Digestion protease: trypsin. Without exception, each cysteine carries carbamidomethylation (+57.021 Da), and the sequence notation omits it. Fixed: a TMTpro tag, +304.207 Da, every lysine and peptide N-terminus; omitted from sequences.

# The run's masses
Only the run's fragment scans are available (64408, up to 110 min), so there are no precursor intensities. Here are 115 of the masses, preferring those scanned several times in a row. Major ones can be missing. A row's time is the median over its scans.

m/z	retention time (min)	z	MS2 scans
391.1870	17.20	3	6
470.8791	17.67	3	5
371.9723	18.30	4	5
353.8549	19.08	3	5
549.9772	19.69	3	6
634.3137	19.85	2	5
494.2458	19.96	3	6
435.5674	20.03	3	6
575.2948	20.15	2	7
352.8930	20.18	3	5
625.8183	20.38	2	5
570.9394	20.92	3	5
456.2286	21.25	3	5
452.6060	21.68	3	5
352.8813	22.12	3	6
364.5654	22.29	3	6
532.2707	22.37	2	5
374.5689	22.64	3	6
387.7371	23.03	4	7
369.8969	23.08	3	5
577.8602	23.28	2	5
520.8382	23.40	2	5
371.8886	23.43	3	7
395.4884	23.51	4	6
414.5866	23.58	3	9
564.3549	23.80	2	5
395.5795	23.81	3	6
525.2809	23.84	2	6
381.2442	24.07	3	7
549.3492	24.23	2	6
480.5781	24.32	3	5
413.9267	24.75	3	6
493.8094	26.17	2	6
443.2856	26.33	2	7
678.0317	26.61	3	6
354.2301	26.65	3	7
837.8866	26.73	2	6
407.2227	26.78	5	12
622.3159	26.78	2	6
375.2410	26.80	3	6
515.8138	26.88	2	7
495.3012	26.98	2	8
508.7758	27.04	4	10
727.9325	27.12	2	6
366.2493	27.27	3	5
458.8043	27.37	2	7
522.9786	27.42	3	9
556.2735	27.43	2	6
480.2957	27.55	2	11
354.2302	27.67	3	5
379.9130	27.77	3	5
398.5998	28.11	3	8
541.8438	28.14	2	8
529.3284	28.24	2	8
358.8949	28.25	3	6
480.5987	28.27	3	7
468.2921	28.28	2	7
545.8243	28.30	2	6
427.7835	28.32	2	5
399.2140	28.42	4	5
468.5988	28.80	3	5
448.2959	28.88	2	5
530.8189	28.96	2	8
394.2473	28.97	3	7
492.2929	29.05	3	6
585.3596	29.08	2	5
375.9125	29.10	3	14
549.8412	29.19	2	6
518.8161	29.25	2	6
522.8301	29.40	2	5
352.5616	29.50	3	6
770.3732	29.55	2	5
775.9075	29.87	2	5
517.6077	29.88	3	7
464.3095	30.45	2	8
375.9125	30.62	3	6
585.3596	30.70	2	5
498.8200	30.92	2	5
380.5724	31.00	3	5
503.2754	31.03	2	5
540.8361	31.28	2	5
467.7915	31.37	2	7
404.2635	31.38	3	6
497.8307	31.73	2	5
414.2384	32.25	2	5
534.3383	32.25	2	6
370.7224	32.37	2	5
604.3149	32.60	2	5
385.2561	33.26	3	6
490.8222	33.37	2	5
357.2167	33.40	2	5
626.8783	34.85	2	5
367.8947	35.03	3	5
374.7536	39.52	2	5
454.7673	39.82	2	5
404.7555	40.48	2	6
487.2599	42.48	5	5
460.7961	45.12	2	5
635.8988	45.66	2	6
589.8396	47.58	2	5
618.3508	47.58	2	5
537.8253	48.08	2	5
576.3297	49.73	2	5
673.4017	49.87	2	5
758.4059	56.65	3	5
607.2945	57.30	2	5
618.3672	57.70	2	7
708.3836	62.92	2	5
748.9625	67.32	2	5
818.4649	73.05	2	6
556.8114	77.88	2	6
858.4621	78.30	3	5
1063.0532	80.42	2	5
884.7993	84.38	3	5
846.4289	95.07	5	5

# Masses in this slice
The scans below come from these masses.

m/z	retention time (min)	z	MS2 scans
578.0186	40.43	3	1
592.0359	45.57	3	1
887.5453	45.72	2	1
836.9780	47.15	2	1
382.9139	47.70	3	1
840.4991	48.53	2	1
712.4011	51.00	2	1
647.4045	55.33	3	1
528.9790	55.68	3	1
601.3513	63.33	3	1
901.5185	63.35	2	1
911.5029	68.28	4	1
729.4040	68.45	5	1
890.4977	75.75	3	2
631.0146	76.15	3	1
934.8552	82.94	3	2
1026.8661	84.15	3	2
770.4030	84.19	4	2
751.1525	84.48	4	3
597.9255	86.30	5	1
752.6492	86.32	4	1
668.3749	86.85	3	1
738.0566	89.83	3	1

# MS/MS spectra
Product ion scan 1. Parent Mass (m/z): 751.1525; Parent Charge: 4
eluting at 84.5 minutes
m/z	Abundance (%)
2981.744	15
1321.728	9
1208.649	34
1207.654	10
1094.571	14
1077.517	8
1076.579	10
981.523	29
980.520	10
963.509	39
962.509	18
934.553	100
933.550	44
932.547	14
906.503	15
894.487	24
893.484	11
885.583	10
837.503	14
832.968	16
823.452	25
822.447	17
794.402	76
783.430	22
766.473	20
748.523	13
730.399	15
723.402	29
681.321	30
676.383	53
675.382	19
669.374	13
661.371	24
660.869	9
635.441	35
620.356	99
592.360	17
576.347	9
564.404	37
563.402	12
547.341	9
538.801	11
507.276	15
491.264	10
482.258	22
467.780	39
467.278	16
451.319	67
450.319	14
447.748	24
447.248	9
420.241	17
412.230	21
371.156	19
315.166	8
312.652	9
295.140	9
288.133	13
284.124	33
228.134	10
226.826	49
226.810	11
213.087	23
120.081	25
Peak annotations:
120.081 immonium F
228.134 internal-GGL
284.124 internal-PDA
420.241 b1
451.319 y1
564.404 y2
576.347 y7++
635.441 y3
660.869 y9-NH3++
669.374 y9++
681.321 b4
748.523 y4
783.430 y11++
794.402 b5
832.968 y12++
885.583 y5
906.503 y13++
1077.517 b8
Best match: DM(+15.99)GGLPDALFVIDADHEHIAIK
Confidence: 0.99

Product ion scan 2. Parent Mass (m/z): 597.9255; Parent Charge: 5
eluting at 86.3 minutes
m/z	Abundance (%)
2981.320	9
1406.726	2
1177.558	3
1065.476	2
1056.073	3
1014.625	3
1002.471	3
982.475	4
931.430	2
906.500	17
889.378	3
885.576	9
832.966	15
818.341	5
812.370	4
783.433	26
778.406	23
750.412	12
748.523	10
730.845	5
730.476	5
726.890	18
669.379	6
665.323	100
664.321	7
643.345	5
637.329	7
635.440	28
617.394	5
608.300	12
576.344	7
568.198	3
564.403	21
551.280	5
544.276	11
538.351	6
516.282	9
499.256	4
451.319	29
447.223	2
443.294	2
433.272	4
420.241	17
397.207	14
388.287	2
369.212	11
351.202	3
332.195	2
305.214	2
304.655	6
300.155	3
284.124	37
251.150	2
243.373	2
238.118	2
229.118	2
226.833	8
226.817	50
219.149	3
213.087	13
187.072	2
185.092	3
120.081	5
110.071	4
Relative to scan 1, this peptide measures about 15.99 Da lighter. Recurring here: scan 1's y3, y4, y5, y7++, y9++, y11++, y12++ and y13++. Shifted by that mass: scan 1's b4 to 665.323, b5 to 778.406.
Peak annotations:
110.071 immonium H
120.081 immonium F
185.092 internal-PD-CO
187.072 internal-DA
213.087 internal-PD
229.118 internal-ID
251.150 internal-HI
284.124 internal-PDA
300.155 internal-DAL
305.214 whole tag
332.195 internal-ALF
397.207 internal-LPDA
420.241 b1
443.294 y5++
447.223 internal-DALF
451.319 y1
544.276 internal-PDALF
551.280 b2
564.403 y2
576.344 y7++
608.300 b3
635.440 y3
637.329 a4
643.345 internal-PDALFV
665.323 b4
669.379 y9++
726.890 y10++
748.523 y4
750.412 a5
778.406 b5
783.433 y11++
832.966 y12++
885.576 y5
906.500 y13++
1014.625 y6
1056.073 y16++
Best match: DMGGLPDALFVIDADHEHIAIK
Confidence: 0.99

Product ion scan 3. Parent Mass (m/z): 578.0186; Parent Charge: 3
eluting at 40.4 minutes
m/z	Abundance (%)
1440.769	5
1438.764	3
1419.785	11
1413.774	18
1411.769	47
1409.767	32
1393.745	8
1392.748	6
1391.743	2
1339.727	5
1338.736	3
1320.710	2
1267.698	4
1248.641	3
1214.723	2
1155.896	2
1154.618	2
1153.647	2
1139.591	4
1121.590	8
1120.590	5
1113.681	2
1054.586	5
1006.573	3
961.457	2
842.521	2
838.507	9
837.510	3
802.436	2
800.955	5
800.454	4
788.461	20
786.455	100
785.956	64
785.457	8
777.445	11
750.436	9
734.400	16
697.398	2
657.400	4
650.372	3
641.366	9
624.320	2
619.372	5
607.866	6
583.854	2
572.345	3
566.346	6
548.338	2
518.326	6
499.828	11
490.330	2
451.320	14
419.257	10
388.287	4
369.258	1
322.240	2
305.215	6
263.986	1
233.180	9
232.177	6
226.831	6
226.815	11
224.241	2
Peak annotations:
305.215 whole tag
419.257 b1
451.320 y1
490.330 a2
499.828 y3++
518.326 b2
548.338 y2-H2O
566.346 y2
572.345 parent-NH3+++
583.854 b5++
607.866 y5++
619.372 b3
641.366 b6++
657.400 y6++
734.400 b4
1113.681 y4
1214.723 y5
Best match: NVTDKDK
Confidence: 0.99

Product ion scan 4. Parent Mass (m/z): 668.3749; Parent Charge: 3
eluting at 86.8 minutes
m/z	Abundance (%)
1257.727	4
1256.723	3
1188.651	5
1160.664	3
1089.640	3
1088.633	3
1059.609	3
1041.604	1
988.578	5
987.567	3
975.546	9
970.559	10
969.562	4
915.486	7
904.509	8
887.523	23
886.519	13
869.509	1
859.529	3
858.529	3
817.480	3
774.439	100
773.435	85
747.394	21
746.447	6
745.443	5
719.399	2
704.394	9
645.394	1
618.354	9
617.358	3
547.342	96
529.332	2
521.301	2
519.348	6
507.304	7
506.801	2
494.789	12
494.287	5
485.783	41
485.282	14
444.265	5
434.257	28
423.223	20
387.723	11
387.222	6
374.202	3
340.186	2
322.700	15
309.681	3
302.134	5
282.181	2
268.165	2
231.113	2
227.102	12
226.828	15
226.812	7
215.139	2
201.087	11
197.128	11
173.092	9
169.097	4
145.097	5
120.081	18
Peak annotations:
617.358 y5
618.354 b3
704.394 y6
719.399 a4
747.394 b4
817.480 y7
904.509 y8
915.486 b6
975.546 y9
1088.633 y10
1089.640 y10 M+1
1256.723 y12
1257.727 y12 M+1
Best match: NQAEPAIASLSTLLDR
Confidence: 0.90

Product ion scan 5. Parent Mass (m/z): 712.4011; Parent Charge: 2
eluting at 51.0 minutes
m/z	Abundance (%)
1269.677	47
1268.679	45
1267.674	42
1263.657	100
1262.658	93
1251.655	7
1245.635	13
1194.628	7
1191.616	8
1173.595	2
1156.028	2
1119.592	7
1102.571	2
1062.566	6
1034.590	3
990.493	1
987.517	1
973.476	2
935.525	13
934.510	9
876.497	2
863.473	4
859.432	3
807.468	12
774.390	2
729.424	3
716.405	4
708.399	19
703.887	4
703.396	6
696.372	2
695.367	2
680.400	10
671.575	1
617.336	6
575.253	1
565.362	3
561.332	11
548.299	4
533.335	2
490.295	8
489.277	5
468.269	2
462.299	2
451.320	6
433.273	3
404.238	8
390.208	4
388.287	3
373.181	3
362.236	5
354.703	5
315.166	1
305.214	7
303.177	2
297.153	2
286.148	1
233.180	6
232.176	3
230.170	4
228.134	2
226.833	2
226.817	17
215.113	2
Peak annotations:
215.113 y2-NH3
286.148 y3-NH3
297.153 internal-QVS-H2O
303.177 y3
305.214 whole tag
315.166 internal-QVS
362.236 b1
373.181 y4-NH3
390.208 y4
462.299 a2
489.277 y5
490.295 b2
533.335 a3
561.332 b3
617.336 y6
680.400 a4
703.396 parent-H2O++
703.887 parent-NH3++
708.399 b4
716.405 y7
807.468 b5
863.473 y8
934.510 y9
935.525 b6
1034.590 b7
1062.566 y10
Best match: GQAFVQVSAGR
Confidence: 0.99

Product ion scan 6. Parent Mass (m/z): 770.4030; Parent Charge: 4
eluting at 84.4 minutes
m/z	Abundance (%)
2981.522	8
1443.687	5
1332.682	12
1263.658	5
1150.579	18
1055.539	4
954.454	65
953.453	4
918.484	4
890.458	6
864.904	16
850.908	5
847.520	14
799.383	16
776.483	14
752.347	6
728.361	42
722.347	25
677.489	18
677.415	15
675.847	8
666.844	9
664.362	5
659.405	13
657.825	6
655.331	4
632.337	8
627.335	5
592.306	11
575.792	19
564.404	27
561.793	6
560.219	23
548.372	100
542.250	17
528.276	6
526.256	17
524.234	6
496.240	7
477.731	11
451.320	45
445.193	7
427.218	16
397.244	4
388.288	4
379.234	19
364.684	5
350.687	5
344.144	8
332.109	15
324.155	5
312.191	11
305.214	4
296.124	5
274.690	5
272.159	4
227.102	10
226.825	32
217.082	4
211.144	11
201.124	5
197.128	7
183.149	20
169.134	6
Peak annotations:
305.214 whole tag
451.320 y1
528.276 b7++
564.404 y2
592.306 b8++
657.825 b9++
677.489 y3
722.347 b10++
799.383 b12++
864.904 b13++
918.484 b6
1055.539 b7
1443.687 b10
Best match: N(+0.98)IVDGNHQMEPGMPESFNVLLK
Confidence: 0.50
Alternative assignments: NIVDGN(+0.98)HQMEPGMPESFNVLLK (confidence 0.35); another sequence or form (confidence 0.15)
The site of the modification is ambiguous.

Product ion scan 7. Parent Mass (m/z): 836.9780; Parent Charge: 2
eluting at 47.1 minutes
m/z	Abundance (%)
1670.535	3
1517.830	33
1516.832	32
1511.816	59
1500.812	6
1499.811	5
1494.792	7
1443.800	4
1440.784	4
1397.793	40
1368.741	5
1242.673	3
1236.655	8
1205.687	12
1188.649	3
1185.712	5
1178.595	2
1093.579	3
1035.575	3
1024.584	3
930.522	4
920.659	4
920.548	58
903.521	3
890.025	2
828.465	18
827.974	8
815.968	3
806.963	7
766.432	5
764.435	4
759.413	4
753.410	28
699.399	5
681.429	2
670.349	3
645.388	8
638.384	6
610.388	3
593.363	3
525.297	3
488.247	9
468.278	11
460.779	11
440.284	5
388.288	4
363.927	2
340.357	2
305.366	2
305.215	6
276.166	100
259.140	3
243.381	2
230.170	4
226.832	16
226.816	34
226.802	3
Peak annotations:
259.140 y2-NH3
276.166 y2
305.215 whole tag
440.284 a1
460.779 y5++
468.278 b1
488.247 y4
525.297 b2
593.363 b5++
610.388 a3
638.384 b3
645.388 internal-DKP
699.399 b7++
753.410 b4
827.974 parent-H2O++
828.465 parent-NH3++
903.521 y5-NH3
920.548 y5
1035.575 y6
1185.712 b5
1188.649 y8-NH3
1205.687 y8
1397.793 b7
Best match: YGIDKPDTR
Confidence: 0.99

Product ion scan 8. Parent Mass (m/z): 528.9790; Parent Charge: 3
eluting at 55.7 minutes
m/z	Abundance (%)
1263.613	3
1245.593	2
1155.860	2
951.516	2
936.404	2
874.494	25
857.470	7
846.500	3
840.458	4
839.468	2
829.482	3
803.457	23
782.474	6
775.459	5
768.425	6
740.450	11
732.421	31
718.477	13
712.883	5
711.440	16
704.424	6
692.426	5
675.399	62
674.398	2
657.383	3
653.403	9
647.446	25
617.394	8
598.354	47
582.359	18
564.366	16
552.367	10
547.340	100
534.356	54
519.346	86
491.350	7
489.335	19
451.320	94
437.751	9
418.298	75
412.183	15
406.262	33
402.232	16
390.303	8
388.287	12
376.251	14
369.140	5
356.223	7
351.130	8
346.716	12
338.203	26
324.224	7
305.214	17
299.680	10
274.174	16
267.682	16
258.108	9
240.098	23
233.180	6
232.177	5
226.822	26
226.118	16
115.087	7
Peak annotations:
240.098 internal-EQ-H2O
258.108 internal-EQ
267.682 y2-CH4SO++
299.680 y2++
305.214 whole tag
324.224 y3-CH4SO++
356.223 y3++
390.303 a1
418.298 b1
451.320 y1
519.346 a2
534.356 y2-CH4SO
547.340 b2
598.354 y2
657.383 b3-H2O
675.399 b3
711.440 y3
718.477 y4-CH4SO
775.459 a4
782.474 y4
803.457 b4
846.500 a5
857.470 b5-NH3
874.494 b5
Best match: LEQQALM(+15.99)K
Confidence: 0.99

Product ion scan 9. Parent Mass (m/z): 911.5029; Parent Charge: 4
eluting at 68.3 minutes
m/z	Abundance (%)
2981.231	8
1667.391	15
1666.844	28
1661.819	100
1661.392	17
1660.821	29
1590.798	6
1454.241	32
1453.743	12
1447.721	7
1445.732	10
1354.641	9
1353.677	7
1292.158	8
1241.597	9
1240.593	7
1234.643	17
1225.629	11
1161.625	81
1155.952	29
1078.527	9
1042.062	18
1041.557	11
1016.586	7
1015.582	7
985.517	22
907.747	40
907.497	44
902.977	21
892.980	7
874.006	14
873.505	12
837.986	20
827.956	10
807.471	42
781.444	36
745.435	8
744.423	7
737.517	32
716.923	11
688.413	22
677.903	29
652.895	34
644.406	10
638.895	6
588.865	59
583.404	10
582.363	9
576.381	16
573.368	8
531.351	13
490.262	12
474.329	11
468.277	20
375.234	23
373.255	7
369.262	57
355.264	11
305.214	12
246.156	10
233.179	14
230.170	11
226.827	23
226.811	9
Peak annotations:
305.214 whole tag
369.262 b1++
373.255 y3
474.329 b3++
531.351 b4++
573.368 y5
588.865 b5++
644.406 y6
652.895 b6++
677.903 y9++
688.413 b7++
716.923 b8++
737.517 b1
781.444 b9++
807.471 y7
827.956 y12++
837.986 b10++
873.505 b11++
874.006 b11++ M+1
1041.557 y16++
1042.062 y16++ M+1
1225.629 y20-NH3++
1453.743 y24++
1454.241 y24++ M+1
Best match: KPLNDQAGELANENADKDYASLVVR
Confidence: 0.99

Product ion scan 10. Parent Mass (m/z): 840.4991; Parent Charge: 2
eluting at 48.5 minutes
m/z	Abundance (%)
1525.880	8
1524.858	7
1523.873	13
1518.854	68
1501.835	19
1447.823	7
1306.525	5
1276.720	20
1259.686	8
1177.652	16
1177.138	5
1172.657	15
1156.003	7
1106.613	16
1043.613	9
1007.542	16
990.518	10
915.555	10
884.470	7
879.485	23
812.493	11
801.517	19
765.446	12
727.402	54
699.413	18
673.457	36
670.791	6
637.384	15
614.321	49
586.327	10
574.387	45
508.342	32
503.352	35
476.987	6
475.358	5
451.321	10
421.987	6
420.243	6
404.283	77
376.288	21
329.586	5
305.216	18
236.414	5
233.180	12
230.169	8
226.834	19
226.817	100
Peak annotations:
305.216 whole tag
376.288 a1
404.283 b1
451.321 y1
475.358 a2
503.352 b2
508.342 y2
574.387 b3
637.384 y3
673.457 b4
765.446 y4
801.517 b5
879.485 y5
915.555 b6
990.518 y6-NH3
1007.542 y6
1043.613 b7
1106.613 y7
1172.657 b8
1177.652 y8
1259.686 y9-NH3
1276.720 y9
Best match: VVAVQNQQ(+0.98)GK
Confidence: 0.99

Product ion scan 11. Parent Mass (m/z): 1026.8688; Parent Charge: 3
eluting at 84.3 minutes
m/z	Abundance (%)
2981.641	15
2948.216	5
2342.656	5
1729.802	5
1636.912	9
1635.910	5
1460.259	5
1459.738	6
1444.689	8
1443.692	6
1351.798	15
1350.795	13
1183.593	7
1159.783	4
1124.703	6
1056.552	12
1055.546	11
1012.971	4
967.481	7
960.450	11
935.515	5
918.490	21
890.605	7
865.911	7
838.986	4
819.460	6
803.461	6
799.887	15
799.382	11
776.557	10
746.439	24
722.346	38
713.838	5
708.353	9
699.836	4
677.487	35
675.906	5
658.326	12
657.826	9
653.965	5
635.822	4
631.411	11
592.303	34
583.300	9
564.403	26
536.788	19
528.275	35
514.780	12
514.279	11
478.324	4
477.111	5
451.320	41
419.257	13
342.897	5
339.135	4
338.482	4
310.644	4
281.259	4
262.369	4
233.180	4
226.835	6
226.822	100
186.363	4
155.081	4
Peak annotations:
155.081 internal-PG
419.257 b1
451.320 y1
528.275 b7++
564.403 y2
583.300 b8-H2O++
592.303 b8++
631.411 b3
657.826 b9++
658.326 b9++ M+1
675.906 y9++
677.487 y3
713.838 b10-NH3++
722.346 b10++
746.439 b4
776.557 y4
799.382 b12++
799.887 b12++ M+1
803.461 b5
890.605 y5
918.490 b6
1055.546 b7
1056.552 b7 M+1
1124.703 y7
1183.593 b8
1350.795 y9
1351.798 y9 M+1
1443.692 b10
1444.689 b10 M+1
1635.910 y12
1636.912 y12 M+1
Best match: NIVDGN(+0.98)HQMEPGMPESFNVLLK
Confidence: 0.99

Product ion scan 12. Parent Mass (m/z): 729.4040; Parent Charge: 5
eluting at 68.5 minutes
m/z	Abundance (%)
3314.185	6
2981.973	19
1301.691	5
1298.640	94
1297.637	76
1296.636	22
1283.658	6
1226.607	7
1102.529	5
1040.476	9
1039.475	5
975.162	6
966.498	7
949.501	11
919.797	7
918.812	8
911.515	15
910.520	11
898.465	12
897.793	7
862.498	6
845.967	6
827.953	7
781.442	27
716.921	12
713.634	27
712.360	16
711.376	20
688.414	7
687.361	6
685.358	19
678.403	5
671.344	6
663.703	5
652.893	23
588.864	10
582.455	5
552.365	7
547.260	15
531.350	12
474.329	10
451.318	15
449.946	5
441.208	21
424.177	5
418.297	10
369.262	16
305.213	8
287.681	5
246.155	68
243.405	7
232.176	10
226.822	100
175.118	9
The same neutral mass as scan 9, at another charge and at about the same time. Shared peaks include that scan's b3++, b4++, b5++, b6++, b7++, b8++, b9++ and y12++.
Peak annotations:
175.118 y1
305.213 whole tag
369.262 b1++
474.329 b3++
531.350 b4++
588.864 b5++
652.893 b6++
688.414 b7++
716.921 b8++
781.442 b9++
827.953 y12++
949.501 y14++
Best match: KPLNDQAGELANENADKDYASLVVR
Confidence: 0.90

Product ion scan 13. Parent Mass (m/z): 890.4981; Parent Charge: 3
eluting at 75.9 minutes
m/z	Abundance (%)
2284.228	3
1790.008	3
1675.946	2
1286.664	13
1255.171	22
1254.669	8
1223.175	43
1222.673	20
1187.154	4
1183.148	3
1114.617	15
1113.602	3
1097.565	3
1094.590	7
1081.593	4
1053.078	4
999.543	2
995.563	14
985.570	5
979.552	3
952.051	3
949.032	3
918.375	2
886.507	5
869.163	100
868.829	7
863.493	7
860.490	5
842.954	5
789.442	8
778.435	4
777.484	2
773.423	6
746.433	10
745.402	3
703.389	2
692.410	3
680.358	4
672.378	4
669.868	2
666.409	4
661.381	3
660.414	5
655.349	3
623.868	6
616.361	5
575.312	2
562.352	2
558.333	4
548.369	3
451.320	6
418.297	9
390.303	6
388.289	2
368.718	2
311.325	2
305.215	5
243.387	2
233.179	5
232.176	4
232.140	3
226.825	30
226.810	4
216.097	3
Peak annotations:
232.140 y2
305.215 whole tag
390.303 a1
418.297 b1
558.333 y6
616.361 b3-CH4SO
655.349 y7-NH3
672.378 y7
680.358 b3
692.410 b7++
703.389 b4-CH4SO
773.423 y8
778.435 b9++
842.954 b10++
869.163 parent-CH4SO+++
886.507 y9
949.032 b12++
952.051 y16++
985.570 y10
995.563 y17++
1053.078 y18++
1113.602 b16++
1114.617 y11
1286.664 y13
1790.008 y15
Best match: LM(+15.99)DSIAKGDEVLTNGGLVGR
Confidence: 0.99

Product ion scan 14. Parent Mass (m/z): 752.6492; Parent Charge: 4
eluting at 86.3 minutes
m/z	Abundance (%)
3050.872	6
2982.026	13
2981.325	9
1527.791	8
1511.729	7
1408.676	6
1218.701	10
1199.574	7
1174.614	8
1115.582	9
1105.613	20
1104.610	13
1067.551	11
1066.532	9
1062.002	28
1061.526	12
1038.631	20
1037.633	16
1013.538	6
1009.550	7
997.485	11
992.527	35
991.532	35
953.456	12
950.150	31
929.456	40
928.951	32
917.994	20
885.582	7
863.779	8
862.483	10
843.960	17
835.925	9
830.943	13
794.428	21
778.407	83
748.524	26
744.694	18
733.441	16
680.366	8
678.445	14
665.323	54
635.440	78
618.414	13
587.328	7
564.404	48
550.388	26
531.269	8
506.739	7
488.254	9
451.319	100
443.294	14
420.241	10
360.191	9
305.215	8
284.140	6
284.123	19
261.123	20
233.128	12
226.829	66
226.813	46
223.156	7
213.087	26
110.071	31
Peak annotations: -
Best match: unidentified

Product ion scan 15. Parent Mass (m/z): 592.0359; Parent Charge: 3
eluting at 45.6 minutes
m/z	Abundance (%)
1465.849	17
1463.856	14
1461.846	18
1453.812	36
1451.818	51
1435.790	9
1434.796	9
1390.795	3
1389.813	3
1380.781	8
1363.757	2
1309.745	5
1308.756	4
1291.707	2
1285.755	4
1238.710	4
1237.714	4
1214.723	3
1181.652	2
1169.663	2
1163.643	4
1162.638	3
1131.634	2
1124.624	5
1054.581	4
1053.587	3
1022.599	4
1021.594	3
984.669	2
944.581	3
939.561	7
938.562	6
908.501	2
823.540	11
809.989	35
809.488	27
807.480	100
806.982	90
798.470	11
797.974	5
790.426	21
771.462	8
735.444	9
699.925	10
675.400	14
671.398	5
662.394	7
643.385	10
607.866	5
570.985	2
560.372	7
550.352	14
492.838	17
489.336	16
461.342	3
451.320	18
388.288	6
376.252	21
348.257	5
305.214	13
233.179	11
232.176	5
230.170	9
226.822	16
Peak annotations:
305.214 whole tag
348.257 a1
376.252 b1
451.320 y1
461.342 a2
489.336 b2
492.838 y3++
550.352 y4++
560.372 b3
607.866 y5++
643.385 y6++
662.394 b7++
675.400 b4
699.925 y7++
790.426 b5
984.669 y3
1214.723 y5
1285.755 y6
Best match: AIADDTKK
Confidence: 0.99

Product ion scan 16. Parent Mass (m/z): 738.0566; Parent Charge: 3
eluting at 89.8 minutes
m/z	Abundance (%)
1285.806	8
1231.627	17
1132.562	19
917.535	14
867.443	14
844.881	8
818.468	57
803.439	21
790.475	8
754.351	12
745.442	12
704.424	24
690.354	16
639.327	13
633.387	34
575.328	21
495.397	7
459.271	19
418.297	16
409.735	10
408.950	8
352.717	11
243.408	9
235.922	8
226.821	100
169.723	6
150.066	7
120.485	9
Peak annotations:
418.297 b1
575.328 y5-CH4SO
633.387 b3
639.327 y5
690.354 y6-CH4SO
704.424 b4
754.351 y6
790.475 a5
803.439 y7-CH4SO
818.468 b5
867.443 y7
917.535 b6
1132.562 y10-CH4SO
1231.627 y11-CH4SO
Best match: LTNANVVDDVIDFM(+15.99)LGR
Confidence: 0.99

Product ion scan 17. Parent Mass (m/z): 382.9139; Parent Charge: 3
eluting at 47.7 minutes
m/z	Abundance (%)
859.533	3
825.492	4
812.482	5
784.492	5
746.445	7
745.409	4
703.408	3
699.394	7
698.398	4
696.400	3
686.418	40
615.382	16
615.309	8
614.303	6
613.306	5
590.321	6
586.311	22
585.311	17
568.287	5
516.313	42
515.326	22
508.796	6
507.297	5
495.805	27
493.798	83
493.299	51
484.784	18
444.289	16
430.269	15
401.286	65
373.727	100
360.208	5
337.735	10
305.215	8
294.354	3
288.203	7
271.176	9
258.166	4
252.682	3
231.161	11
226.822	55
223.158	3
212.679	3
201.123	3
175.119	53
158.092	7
Peak annotations:
158.092 y1-NH3
175.119 y1
231.161 b1++
258.166 b2-NH3++
271.176 y2-NH3
288.203 y2
305.215 whole tag
373.727 b4++
401.286 y3
430.269 b5++
515.326 b2-NH3
516.313 y4
615.382 y5
686.418 y6
746.445 b4
859.533 b5
Best match: RAVDILR
Confidence: 0.95

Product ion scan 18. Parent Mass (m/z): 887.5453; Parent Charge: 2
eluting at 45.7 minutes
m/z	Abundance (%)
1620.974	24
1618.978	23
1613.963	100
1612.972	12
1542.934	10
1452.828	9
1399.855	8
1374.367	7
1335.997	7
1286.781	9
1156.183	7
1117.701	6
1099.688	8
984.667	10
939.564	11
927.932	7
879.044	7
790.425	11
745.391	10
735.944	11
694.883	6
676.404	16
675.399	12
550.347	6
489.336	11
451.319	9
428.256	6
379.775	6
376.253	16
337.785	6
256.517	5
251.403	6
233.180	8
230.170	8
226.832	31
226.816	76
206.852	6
The same neutral mass as scan 15, at another charge and at about the same time. Shared peaks include that scan's b1, b2, b4, b5, y1, y3 and y4++.
Peak annotations:
376.253 b1
451.319 y1
489.336 b2
550.347 y4++
675.399 b4
790.425 b5
879.044 parent-NH3++
984.667 y3
1099.688 y4
Best match: AIADDTKK
Confidence: 0.98

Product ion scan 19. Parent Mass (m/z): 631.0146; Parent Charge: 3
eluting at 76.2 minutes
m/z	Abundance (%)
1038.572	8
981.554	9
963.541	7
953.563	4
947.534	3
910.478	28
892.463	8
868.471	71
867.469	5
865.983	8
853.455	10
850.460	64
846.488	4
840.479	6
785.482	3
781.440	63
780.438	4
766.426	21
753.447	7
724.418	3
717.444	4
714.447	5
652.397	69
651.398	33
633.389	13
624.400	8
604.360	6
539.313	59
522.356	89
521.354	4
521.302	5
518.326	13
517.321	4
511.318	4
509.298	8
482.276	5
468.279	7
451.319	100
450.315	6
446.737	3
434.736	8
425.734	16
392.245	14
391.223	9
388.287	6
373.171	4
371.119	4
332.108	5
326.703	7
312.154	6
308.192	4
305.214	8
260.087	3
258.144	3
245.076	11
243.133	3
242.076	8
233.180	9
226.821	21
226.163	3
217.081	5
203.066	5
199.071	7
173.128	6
Peak annotations:
199.071 internal-ES-H2O
203.066 internal-SD
217.081 internal-ES
226.163 y1++
242.076 internal-GSD-H2O
243.133 internal-LE
245.076 internal-DQ(+0.98)
258.144 internal-SLG
260.087 internal-GSD
305.214 whole tag
332.108 internal-SDQ(+0.98)
373.171 internal-LGSD
392.245 b1
446.737 y6-H2O++
451.319 y1
511.318 a2
521.302 b2-H2O
522.356 y2
539.313 b2
624.400 a3
633.389 y3-H2O
651.398 y3
652.397 b3
753.447 a4
766.426 y4
781.440 b4
840.479 a5
850.460 b5-H2O
853.455 y5
868.471 b5
892.463 y6-H2O
910.478 y6
953.563 a6
963.541 b6-H2O
981.554 b6
1038.572 b7
Best match: SFLESLGSDQ(+0.98)AK
Confidence: 0.99

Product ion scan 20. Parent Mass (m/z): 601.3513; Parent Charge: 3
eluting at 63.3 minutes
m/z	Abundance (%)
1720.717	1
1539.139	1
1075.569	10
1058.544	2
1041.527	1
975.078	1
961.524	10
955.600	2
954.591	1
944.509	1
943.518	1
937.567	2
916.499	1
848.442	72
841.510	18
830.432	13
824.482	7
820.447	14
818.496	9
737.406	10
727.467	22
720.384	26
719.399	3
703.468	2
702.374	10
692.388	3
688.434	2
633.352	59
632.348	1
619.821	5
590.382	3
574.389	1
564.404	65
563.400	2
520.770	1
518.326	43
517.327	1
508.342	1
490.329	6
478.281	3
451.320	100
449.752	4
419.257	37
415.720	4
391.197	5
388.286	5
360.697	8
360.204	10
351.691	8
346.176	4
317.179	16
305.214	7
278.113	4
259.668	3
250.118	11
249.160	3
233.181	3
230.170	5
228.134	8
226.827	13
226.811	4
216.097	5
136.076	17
Peak annotations:
136.076 immonium Y
216.097 internal-SQ
228.134 internal-IN
250.118 internal-NY-CO
278.113 internal-NY
305.214 whole tag
391.197 internal-INY
419.257 b1
451.320 y1
490.329 a2
518.326 b2
564.404 y2
633.352 b3
692.388 y9++
702.374 b4-H2O
720.384 b4
727.467 y3
820.447 a5
824.482 y4-NH3
830.432 b5-H2O
841.510 y4
848.442 b5
937.567 y5-NH3
943.518 b6-H2O
954.591 y5
961.524 b6
1058.544 b7-NH3
1075.569 b7
Best match: NVDSQINYLK
Confidence: 0.90

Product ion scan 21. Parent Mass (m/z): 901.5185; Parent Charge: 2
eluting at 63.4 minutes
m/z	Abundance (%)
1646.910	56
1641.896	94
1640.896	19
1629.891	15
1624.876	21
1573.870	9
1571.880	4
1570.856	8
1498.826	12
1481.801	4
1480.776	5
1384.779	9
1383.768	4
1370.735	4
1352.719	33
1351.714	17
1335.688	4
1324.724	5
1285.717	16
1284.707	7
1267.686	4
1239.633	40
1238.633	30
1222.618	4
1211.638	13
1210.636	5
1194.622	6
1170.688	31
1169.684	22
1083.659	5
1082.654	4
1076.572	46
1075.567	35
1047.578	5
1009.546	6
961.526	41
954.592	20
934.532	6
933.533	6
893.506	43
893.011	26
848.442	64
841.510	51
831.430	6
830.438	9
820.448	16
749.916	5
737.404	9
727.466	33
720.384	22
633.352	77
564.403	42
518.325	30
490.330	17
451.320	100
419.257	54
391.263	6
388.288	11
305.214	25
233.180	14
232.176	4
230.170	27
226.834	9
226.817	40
The same neutral mass as scan 20, in a different charge state and at about the same time. The peaks in common include that scan's b5, b6, b7, y1, y2, y3, y4 and y5.
Peak annotations:
305.214 whole tag
391.263 a1
419.257 b1
451.320 y1
490.330 a2
518.325 b2
564.403 y2
633.352 b3
720.384 b4
727.466 y3
820.448 a5
830.438 b5-H2O
841.510 y4
848.442 b5
893.011 parent-NH3++
893.506 parent-NH3++ M+1
933.533 a6
934.532 a6 M+1
954.592 y5
961.526 b6
1047.578 a7
1075.567 b7
1076.572 b7 M+1
1082.654 y6
1083.659 y6 M+1
1169.684 y7
1170.688 y7 M+1
1210.636 a8
1238.633 b8
1239.633 b8 M+1
1267.686 y8-NH3
1284.707 y8
1351.714 b9
1383.768 y9
Best match: NVDSQINYLK
Confidence: 0.99

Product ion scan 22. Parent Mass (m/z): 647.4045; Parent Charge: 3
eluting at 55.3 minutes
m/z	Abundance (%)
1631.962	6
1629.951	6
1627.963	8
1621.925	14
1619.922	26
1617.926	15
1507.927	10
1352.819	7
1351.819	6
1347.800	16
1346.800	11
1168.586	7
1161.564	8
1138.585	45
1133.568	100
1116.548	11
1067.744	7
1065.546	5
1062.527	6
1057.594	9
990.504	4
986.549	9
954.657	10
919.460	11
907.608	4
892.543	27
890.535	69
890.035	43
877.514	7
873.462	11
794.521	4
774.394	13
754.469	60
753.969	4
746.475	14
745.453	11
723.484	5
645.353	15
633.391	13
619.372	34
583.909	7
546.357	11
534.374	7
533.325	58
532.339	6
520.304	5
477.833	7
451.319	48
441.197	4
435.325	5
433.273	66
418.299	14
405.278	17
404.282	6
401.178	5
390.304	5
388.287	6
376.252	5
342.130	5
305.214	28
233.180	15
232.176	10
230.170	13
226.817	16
Peak annotations:
305.214 whole tag
342.130 internal-PDE
405.278 a1
433.273 b1
441.197 internal-PDEV
451.319 y1
477.833 y3++
534.374 y4++
583.909 y5++
645.353 b3
745.453 b8++
754.469 y8++
774.394 b4
873.462 b5
954.657 y3
986.549 b6
1067.744 y4
1507.927 y8
Best match: QPDEVLAKK
Confidence: 0.99
Another precursor seems to contribute: ASGLLMNER (2+, m/z 647.86): b3 520.304, b4 633.391, b5 746.475, b6 877.514, y8 919.460

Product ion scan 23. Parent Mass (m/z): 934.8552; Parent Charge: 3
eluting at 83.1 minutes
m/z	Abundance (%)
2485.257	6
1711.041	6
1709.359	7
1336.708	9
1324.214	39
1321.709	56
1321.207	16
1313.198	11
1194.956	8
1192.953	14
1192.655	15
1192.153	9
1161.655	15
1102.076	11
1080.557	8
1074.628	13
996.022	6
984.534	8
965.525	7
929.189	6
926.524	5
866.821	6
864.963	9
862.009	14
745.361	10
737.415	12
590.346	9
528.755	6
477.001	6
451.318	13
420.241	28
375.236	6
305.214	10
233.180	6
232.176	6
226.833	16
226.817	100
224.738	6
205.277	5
Peak annotations:
305.214 whole tag
375.236 y3
420.241 b1
590.346 b3
737.415 b4
862.009 y12++
864.963 b10++
929.189 parent-NH3+++
965.525 b6
1074.628 y9
1080.557 b7
1161.655 y10
1192.153 y18++
1192.655 y18++ M+1
Best match: DGIFVEDKESPYVNLIVTR
Confidence: 0.90

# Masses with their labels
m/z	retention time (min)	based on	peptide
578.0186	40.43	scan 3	NVTDKDK
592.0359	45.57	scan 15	AIADDTKK
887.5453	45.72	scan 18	AIADDTKK
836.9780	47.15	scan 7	YGIDKPDTR
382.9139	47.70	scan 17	RAVDILR
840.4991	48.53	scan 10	VVAVQNQQ(+0.98)GK
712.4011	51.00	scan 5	GQAFVQVSAGR
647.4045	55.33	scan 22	QPDEVLAKK
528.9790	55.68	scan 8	LEQQALM(+15.99)K
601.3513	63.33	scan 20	NVDSQINYLK
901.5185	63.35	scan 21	NVDSQINYLK
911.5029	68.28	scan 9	KPLNDQAGELANENADKDYASLVVR
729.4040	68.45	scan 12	KPLNDQAGELANENADKDYASLVVR
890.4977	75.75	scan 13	LM(+15.99)DSIAKGDEVLTNGGLVGR
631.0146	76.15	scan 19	SFLESLGSDQ(+0.98)AK
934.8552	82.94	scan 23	DGIFVEDKESPYVNLIVTR
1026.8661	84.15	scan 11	NIVDGN(+0.98)HQMEPGMPESFNVLLK
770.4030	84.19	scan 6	N(+0.98)IVDGNHQMEPGMPESFNVLLK (site uncertain)
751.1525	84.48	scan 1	DM(+15.99)GGLPDALFVIDADHEHIAIK
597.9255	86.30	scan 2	DMGGLPDALFVIDADHEHIAIK
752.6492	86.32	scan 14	no label
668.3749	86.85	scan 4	NQAEPAIASLSTLLDR
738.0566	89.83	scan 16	LTNANVVDDVIDFM(+15.99)LGR